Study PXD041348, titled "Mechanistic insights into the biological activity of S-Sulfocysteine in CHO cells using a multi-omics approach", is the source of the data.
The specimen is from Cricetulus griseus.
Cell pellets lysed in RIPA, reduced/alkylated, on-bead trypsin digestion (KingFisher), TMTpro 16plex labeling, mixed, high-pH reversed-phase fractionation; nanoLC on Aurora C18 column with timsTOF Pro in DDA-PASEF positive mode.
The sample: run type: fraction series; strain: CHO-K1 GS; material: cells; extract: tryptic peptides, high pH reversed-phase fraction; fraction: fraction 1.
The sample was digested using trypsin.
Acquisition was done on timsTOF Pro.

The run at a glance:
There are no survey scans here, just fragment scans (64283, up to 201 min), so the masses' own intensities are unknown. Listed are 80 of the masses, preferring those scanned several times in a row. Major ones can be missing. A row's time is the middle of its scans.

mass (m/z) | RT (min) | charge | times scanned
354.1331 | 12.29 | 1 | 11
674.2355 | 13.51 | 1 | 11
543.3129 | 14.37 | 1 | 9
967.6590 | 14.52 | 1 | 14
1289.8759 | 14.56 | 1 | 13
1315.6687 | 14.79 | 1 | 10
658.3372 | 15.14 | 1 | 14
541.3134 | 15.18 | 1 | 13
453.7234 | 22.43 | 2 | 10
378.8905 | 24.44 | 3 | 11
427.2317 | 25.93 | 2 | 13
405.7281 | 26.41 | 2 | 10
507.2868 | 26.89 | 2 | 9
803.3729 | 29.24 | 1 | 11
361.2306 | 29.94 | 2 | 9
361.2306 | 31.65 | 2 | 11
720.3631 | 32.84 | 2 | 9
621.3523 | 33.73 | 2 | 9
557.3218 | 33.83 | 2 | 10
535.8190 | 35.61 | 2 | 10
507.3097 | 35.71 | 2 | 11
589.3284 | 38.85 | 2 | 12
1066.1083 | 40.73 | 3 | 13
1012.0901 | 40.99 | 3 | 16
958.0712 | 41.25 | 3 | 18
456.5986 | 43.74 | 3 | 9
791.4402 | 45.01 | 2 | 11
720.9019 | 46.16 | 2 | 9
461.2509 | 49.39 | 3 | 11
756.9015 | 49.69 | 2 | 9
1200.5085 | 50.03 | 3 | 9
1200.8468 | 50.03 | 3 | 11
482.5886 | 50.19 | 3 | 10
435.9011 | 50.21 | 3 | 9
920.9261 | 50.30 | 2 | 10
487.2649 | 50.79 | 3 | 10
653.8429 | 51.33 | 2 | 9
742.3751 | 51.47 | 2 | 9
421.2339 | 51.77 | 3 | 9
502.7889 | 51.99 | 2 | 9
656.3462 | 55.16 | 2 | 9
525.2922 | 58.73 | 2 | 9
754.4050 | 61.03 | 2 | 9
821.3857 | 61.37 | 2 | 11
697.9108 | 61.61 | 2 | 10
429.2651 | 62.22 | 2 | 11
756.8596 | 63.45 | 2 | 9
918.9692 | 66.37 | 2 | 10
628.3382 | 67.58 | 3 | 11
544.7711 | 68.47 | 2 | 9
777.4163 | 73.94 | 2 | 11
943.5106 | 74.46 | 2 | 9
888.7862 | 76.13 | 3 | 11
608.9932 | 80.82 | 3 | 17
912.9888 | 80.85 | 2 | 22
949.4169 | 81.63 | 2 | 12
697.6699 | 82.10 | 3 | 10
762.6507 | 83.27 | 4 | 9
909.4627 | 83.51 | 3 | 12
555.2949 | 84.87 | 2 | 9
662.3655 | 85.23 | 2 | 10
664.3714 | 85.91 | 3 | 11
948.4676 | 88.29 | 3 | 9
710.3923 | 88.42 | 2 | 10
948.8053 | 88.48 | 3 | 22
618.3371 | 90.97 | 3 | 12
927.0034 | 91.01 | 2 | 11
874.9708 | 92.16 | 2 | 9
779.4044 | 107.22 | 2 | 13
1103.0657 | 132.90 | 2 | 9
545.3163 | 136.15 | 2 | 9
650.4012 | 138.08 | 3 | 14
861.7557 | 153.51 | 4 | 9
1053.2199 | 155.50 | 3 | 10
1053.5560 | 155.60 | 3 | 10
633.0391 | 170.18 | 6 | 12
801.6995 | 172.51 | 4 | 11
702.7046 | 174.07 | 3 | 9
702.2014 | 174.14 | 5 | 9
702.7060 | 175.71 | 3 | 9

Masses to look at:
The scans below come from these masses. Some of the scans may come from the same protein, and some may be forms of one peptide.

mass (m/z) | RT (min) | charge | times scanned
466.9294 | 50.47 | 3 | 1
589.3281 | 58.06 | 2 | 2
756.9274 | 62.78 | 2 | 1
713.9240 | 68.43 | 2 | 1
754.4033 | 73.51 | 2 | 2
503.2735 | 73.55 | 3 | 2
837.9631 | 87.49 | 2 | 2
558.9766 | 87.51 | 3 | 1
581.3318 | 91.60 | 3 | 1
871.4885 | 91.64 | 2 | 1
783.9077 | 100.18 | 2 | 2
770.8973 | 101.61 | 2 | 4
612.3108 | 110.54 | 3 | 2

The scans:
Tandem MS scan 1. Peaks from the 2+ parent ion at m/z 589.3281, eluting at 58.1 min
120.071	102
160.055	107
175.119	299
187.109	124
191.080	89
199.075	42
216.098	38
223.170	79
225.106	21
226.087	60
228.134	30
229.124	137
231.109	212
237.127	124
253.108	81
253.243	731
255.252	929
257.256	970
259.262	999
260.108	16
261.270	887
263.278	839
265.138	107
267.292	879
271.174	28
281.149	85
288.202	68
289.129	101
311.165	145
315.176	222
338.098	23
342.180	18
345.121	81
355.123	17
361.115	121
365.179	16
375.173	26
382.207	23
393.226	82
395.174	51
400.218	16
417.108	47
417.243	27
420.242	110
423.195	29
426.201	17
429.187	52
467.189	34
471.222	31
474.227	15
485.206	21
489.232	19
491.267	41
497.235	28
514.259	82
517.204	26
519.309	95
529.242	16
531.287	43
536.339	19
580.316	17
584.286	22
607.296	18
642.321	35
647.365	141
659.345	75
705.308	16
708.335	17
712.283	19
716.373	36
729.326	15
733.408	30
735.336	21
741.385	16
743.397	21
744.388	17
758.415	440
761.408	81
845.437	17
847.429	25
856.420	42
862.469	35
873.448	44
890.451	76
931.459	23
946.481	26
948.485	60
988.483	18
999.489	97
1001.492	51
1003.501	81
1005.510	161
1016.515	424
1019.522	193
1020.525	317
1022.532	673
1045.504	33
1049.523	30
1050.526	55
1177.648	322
Candidate peptides:
* (tmtpro)-DVQNELR (confidence 90%)
Protein: Structural maintenance of chromosomes protein (Smc2, A0A9J7JAN7)
Explained peaks: 175.12 is y1, 271.17 is y2-NH3, 288.20 is y2, 400.22 is y3-NH3, 417.24 is y3, 420.24 is b1, 514.26 is y4-NH3, 519.31 is b2, 531.29 is y4, 580.32 is precursor-H2O^2, 642.32 is y5-NH3, 647.37 is b3, 659.35 is y5, 741.39 is y6-NH3, 743.40 is b4-H2O, 744.39 is b4-NH3, 758.42 is y6, 761.41 is b4, 890.45 is b5, 1177.65 is precursor

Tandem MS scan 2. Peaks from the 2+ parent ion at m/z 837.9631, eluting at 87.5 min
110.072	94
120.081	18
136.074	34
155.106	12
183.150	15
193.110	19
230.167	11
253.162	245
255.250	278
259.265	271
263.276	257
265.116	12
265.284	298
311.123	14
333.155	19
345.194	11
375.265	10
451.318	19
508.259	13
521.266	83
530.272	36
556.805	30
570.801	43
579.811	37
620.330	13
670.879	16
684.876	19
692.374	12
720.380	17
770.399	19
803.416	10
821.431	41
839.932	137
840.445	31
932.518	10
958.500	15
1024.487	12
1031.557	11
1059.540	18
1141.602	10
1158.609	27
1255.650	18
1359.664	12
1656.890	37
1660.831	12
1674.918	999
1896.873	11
Candidate peptides:
* (tmtpro)-DQEAFETVK(tmtpro) (confidence 90%)
Protein: Structural maintenance of chromosomes protein (Smc2, A0A9J7JAN7)
Explained peaks: 120.08 is F immonium, 451.32 is y1, 1024.49 is b6, 1674.92 is precursor

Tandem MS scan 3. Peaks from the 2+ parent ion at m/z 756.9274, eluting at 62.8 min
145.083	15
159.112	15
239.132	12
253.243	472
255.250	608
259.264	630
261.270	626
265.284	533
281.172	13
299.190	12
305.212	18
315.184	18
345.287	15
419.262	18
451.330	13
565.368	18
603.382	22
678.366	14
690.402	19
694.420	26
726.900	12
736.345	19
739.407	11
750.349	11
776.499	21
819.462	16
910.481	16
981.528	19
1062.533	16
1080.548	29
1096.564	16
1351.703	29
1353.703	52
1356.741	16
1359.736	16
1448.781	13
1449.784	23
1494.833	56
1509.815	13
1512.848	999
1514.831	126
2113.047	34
Candidate peptides:
* (tmtpro)-NLASEENK(tmtpro) (confidence 90%)
Protein: Structural maintenance of chromosomes protein (Smc2, A0A9J7JAN7)
Explained peaks: 419.26 is b1, 451.33 is y1, 565.37 is y2, 603.38 is b3, 690.40 is b4, 694.42 is y3, 819.46 is b5, 910.48 is y5, 981.53 is y6, 1062.53 is b7

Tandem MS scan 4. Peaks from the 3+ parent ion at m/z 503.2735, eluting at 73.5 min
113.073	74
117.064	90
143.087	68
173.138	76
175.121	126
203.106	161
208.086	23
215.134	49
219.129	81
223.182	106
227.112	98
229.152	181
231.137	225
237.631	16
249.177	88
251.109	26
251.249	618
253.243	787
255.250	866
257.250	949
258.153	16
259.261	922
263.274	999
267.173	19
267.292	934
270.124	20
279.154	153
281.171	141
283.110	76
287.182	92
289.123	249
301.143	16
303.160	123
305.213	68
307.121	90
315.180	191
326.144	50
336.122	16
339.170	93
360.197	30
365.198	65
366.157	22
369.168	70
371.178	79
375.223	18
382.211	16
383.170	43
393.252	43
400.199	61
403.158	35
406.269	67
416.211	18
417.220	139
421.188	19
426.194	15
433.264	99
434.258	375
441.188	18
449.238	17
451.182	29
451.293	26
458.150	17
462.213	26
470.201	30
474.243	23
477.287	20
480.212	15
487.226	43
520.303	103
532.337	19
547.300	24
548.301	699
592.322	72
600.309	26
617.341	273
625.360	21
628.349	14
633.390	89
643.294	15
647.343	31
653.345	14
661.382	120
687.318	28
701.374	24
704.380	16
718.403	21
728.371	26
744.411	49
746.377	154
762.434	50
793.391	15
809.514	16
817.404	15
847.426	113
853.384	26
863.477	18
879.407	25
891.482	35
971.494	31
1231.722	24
Candidate peptides:
* (tmtpro)-ENLTELSGGQR (confidence 99%)
Protein: Structural maintenance of chromosomes protein (Smc2, A0A9J7JAN7)
Explained peaks: 175.12 is y1, 305.21 is intact tag, 360.20 is y3, 400.20 is y4-NH3, 406.27 is a1, 417.22 is y4, 434.26 is b1, 487.23 is y5-NH3, 520.30 is a2, 548.30 is b2, 600.31 is y6-NH3, 617.34 is y6, 633.39 is a3, 661.38 is b3, 728.37 is y7-H2O, 744.41 is b4-H2O, 746.38 is y7, 762.43 is b4, 847.43 is y8, 863.48 is a5, 891.48 is b5

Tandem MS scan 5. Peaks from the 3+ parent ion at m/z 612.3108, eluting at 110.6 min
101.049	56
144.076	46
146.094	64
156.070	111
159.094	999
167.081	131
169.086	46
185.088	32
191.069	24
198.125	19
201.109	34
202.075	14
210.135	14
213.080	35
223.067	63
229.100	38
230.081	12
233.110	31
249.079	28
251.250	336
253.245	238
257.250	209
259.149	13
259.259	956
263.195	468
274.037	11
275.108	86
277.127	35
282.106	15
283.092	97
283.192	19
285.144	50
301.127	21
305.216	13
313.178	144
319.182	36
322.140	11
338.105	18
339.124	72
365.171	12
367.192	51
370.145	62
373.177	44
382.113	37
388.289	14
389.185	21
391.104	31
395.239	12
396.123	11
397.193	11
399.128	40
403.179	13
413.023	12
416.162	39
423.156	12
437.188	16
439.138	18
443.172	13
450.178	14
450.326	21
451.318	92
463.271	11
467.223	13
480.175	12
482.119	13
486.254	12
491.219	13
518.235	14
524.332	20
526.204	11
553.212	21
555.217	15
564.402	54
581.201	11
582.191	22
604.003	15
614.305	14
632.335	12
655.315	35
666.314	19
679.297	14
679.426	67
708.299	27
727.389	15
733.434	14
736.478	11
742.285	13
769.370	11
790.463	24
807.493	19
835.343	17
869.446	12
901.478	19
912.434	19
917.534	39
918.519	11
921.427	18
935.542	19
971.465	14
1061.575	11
Candidate peptides: unidentified

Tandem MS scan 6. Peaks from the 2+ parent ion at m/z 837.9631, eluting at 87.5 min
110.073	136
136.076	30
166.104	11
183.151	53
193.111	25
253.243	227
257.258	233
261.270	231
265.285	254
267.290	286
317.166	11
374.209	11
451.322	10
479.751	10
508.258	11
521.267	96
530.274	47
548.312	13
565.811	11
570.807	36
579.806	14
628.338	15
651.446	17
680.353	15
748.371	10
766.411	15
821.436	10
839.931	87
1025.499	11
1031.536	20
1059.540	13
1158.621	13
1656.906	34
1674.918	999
Candidate peptides:
* (tmtpro)-DQEAFETVK(tmtpro) (confidence 90%)
Protein: Structural maintenance of chromosomes protein (Smc2, A0A9J7JAN7)
Explained peaks: 451.32 is y1, 628.34 is y8^2, 651.45 is y3, 748.37 is b4, 1674.92 is precursor

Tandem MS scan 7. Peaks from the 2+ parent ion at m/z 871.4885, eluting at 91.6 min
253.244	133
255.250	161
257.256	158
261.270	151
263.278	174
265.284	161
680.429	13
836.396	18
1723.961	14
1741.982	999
Candidate peptides:
* (tmtpro)-TEEGDLLQTK(tmtpro) (confidence 60%)
Protein: Structural maintenance of chromosomes protein (Smc2, A0A9J7JAN7), if the peptide is right
Explained peaks: 680.43 is y3, 836.40 is b5, 1741.98 is precursor

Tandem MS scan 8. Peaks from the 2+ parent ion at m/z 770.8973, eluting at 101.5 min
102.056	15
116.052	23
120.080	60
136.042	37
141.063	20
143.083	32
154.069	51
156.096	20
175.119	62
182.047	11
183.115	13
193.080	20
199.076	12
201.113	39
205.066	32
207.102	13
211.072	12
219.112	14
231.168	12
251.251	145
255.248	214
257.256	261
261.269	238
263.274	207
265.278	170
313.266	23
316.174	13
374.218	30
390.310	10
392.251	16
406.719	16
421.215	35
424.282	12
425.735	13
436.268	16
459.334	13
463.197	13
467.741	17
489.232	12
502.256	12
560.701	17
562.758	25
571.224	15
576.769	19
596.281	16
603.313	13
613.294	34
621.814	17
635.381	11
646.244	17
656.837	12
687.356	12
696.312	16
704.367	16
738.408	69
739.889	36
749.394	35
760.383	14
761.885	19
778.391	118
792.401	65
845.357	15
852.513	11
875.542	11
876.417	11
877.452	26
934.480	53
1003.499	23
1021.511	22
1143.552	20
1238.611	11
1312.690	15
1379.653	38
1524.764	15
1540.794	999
Candidate peptides:
* (tmtpro)-SLEDAFAEAQR (confidence 90%)
Protein: Structural maintenance of chromosomes protein (Smc2, A0A9J7JAN7)
Explained peaks: 102.06 is E immonium, 120.08 is F immonium, 175.12 is y1, 374.22 is y3, 392.25 is b1, 749.39 is b4, 761.89 is precursor-H2O^2, 792.40 is y7, 1238.61 is b9, 1540.79 is precursor

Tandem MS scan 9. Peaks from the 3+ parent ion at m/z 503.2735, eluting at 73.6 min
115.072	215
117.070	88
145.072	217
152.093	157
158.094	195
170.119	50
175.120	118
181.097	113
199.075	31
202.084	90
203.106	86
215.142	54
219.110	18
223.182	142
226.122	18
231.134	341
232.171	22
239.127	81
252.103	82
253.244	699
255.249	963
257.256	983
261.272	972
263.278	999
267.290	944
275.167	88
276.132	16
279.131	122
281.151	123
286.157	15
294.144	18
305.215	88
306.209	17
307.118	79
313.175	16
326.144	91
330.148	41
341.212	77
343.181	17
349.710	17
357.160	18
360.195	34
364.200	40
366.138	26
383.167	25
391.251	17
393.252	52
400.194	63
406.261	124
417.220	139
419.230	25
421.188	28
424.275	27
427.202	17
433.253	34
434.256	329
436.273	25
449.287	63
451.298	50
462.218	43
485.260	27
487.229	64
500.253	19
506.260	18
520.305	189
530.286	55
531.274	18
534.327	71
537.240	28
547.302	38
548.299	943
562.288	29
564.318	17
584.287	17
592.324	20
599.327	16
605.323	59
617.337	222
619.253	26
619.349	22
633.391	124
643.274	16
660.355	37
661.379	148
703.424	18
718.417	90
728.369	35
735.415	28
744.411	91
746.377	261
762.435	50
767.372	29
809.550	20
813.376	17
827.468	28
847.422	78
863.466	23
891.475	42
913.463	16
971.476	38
Same precursor as scan 4 and at about the same time. The peaks in common include that scan's b4, b5, y1, y3, y4, y6, y7 and y8.
Candidate peptides:
* (tmtpro)-ENLTELSGGQR (confidence 99%)
Protein: Structural maintenance of chromosomes protein (Smc2, A0A9J7JAN7)
Explained peaks: 152.09 is y2^2, 158.09 is y1-NH3, 175.12 is y1, 202.08 is internal-SGG, 305.22 is intact tag, 360.20 is y3, 400.19 is y4-NH3, 406.26 is a1, 417.22 is y4, 434.26 is b1, 487.23 is y5-NH3, 520.31 is a2, 530.29 is b2-H2O, 531.27 is b2-NH3, 548.30 is b2, 599.33 is y6-H2O, 617.34 is y6, 633.39 is a3, 661.38 is b3, 728.37 is y7-H2O, 744.41 is b4-H2O, 746.38 is y7, 762.44 is b4, 847.42 is y8, 891.48 is b5

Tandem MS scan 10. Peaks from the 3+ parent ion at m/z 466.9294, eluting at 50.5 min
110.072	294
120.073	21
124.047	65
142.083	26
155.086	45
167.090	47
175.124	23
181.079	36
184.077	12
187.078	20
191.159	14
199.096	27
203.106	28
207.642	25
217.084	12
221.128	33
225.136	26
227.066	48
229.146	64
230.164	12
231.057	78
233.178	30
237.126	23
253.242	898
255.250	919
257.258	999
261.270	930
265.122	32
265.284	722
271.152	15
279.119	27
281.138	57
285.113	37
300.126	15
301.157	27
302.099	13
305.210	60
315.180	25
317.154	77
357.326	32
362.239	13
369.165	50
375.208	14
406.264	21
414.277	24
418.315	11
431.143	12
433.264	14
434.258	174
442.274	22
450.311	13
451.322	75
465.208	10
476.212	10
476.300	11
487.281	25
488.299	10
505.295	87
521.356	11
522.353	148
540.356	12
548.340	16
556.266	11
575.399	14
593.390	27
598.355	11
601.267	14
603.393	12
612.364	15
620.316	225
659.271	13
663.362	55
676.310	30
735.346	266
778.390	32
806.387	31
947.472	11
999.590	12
Candidate peptides:
* (tmtpro)-EADDAAAK(tmtpro) (confidence 90%)
Protein: Structural maintenance of chromosomes protein (Smc2, A0A9J7JAN7)
Explained peaks: 406.26 is a1, 434.26 is b1, 451.32 is y1, 487.28 is b2-H2O, 505.30 is b2, 522.35 is y2, 593.39 is y3, 620.32 is b3, 735.35 is b4, 778.39 is a5, 806.39 is b5

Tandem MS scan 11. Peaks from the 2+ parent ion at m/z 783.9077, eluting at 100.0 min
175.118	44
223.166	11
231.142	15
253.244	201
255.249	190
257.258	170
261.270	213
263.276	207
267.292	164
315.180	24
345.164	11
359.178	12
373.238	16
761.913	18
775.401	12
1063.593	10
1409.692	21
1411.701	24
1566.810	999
Candidate peptides:
* (tmtpro)-AMNVLTEAEER (confidence 60%)
Protein: Structural maintenance of chromosomes protein (Smc2, A0A9J7JAN7), if the peptide is right
Explained peaks: 175.12 is y1, 775.40 is precursor-NH3^2, 1063.59 is b7, 1566.81 is precursor

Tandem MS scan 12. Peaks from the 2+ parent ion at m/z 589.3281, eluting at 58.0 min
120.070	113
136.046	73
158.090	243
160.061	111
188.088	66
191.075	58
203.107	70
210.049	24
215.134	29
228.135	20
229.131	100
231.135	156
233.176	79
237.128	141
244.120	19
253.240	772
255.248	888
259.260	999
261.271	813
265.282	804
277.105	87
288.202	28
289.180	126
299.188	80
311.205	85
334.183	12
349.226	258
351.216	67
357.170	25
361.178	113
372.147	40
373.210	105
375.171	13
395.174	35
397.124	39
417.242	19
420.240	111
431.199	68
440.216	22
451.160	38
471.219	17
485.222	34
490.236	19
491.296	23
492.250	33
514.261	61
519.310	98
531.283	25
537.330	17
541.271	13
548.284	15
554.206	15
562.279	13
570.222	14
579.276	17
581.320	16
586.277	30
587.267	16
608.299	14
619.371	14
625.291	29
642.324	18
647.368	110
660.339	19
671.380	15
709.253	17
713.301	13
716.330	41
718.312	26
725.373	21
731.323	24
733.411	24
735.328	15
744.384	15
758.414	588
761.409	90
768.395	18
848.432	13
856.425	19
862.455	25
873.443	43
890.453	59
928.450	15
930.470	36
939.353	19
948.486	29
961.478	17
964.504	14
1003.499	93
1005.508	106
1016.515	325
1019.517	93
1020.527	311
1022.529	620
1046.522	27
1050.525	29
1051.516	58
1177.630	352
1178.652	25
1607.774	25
The same precursor as scan 1 and at about the same time. Recurring here: that scan's b2, b3, b4, b5, y2, y3, y4 and y6.
Candidate peptides:
* (tmtpro)-DVQNELR (confidence 85%)
Protein: Structural maintenance of chromosomes protein (Smc2, A0A9J7JAN7)
Explained peaks: 158.09 is y1-NH3, 288.20 is y2, 417.24 is y3, 420.24 is b1, 514.26 is y4-NH3, 519.31 is b2, 531.28 is y4, 619.37 is a3, 642.32 is y5-NH3, 647.37 is b3, 733.41 is a4, 744.38 is b4-NH3, 758.41 is y6, 761.41 is b4, 862.46 is a5, 890.45 is b5

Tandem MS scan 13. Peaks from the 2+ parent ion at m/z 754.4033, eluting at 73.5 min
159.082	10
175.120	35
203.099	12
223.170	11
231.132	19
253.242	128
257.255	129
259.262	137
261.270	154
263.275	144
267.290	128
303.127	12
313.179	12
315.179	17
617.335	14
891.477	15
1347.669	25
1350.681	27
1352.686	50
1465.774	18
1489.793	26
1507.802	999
Same neutral mass as scan 4, at another charge and at about the same time. Shared peaks include scan 4's b5, y1 and y6.
Candidate peptides:
* (tmtpro)-ENLTELSGGQR (confidence 60%)
Protein: Structural maintenance of chromosomes protein (Smc2, A0A9J7JAN7), if the peptide is right
Explained peaks: 175.12 is y1, 617.34 is y6, 891.48 is b5, 1507.80 is precursor

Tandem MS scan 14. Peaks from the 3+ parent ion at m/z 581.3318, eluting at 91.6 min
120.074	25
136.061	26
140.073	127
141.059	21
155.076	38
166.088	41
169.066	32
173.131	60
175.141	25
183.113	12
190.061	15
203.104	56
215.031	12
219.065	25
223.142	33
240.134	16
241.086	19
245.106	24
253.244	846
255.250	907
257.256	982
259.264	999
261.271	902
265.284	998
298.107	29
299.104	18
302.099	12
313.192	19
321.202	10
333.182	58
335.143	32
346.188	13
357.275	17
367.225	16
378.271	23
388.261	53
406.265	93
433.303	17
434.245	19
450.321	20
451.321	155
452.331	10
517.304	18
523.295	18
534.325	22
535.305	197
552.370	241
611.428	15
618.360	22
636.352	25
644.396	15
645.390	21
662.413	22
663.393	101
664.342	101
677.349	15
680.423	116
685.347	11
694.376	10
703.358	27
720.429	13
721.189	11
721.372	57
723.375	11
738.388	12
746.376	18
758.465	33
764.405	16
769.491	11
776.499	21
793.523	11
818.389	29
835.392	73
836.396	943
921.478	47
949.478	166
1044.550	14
Candidate peptides:
* (tmtpro)-TEEGDLLQTK(tmtpro) (confidence 99%)
Protein: Structural maintenance of chromosomes protein (Smc2, A0A9J7JAN7)
Explained peaks: 302.10 is internal-EGD, 378.27 is a1, 388.26 is y4-H2O^2, 406.27 is b1, 451.32 is y1, 517.30 is b2-H2O, 535.31 is b2, 552.37 is y2, 636.35 is a3, 662.41 is y3-H2O, 663.39 is y3-NH3, 664.34 is b3, 680.42 is y3, 703.36 is b4-H2O, 721.37 is b4, 776.50 is y4-NH3, 793.52 is y4, 818.39 is b5-H2O, 836.40 is b5, 949.48 is b6, 1044.55 is b7-H2O

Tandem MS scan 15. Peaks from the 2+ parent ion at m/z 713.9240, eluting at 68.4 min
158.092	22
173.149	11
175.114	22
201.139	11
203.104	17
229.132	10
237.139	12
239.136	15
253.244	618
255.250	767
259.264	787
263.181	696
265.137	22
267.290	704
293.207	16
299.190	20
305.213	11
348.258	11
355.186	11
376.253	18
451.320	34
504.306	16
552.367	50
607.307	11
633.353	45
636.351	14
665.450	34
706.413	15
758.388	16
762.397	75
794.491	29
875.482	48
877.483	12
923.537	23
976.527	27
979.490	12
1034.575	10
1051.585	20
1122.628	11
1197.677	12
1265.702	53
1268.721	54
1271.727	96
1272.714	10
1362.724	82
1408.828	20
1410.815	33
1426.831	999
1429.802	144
Candidate peptides:
* (tmtpro)-AQEELTK(tmtpro) (confidence 90%)
Protein: Structural maintenance of chromosomes protein (Smc2, A0A9J7JAN7)
Explained peaks: 305.21 is intact tag, 348.26 is a1, 376.25 is b1, 451.32 is y1, 504.31 is b2, 552.37 is y2, 633.35 is b3, 665.45 is y3, 762.40 is b4, 794.49 is y4, 875.48 is b5, 923.54 is y5, 976.53 is b6, 1034.58 is y6-NH3, 1051.59 is y6, 1426.83 is precursor

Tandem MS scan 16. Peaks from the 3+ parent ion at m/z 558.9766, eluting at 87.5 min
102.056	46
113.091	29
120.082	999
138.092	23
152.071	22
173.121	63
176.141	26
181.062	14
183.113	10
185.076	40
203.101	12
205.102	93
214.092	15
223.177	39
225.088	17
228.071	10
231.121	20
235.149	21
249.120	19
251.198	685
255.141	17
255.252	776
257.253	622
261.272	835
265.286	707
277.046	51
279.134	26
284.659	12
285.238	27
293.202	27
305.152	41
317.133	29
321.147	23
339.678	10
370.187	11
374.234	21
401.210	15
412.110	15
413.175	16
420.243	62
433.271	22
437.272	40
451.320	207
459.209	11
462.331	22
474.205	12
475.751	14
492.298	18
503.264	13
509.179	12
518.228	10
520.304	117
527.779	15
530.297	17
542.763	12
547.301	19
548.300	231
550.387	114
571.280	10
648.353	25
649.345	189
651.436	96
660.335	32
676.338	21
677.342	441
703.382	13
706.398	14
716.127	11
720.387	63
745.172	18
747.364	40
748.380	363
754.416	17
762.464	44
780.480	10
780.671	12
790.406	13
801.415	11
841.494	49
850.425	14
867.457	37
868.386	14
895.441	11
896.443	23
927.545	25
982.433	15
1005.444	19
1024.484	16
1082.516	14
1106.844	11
The same neutral mass as scan 6, in a different charge state and at about the same time. Recurring here: scan 6's b4, y1 and y3.
Candidate peptides:
* (tmtpro)-DQEAFETVK(tmtpro) (confidence 99%)
Protein: Structural maintenance of chromosomes protein (Smc2, A0A9J7JAN7)
Explained peaks: 102.06 is E immonium, 120.08 is F immonium, 420.24 is b1, 451.32 is y1, 520.30 is a2, 548.30 is b2, 550.39 is y2, 649.35 is a3, 651.44 is y3, 677.34 is b3, 720.39 is a4, 748.38 is b4, 762.46 is y4-H2O, 780.48 is y4, 867.46 is a5, 895.44 is b5, 927.55 is y5, 1024.48 is b6

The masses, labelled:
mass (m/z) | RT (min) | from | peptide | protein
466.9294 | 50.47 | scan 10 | (tmtpro)-EADDAAAK(tmtpro) | Smc2
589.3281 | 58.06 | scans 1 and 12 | (tmtpro)-DVQNELR | Smc2
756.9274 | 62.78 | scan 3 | (tmtpro)-NLASEENK(tmtpro) | Smc2
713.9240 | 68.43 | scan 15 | (tmtpro)-AQEELTK(tmtpro) | Smc2
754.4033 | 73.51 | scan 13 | (tmtpro)-ENLTELSGGQR (uncertain) | Smc2, if the peptide is right
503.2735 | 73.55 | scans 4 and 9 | (tmtpro)-ENLTELSGGQR | Smc2
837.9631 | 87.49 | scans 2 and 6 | (tmtpro)-DQEAFETVK(tmtpro) | Smc2
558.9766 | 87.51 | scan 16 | (tmtpro)-DQEAFETVK(tmtpro) | Smc2
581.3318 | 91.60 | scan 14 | (tmtpro)-TEEGDLLQTK(tmtpro) | Smc2
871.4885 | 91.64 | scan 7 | (tmtpro)-TEEGDLLQTK(tmtpro) (uncertain) | Smc2, if the peptide is right
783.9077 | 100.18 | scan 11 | (tmtpro)-AMNVLTEAEER (uncertain) | Smc2, if the peptide is right
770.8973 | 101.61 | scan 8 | (tmtpro)-SLEDAFAEAQR | Smc2
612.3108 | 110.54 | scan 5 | not assigned | -

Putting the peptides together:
- Scans 1, 2, 3, 4, 6, 8, 9, 10, 12, 14, 15 and 16: 8 peptides of Structural maintenance of chromosomes protein (Smc2, A0A9J7JAN7). These scans cover residues 298-308, 323-330, 447-455, 683-689, 723-732, 871-877, 923-930 and 1080-1090 of its 1191 residues. Scans 7, 11 and 13 may belong here too.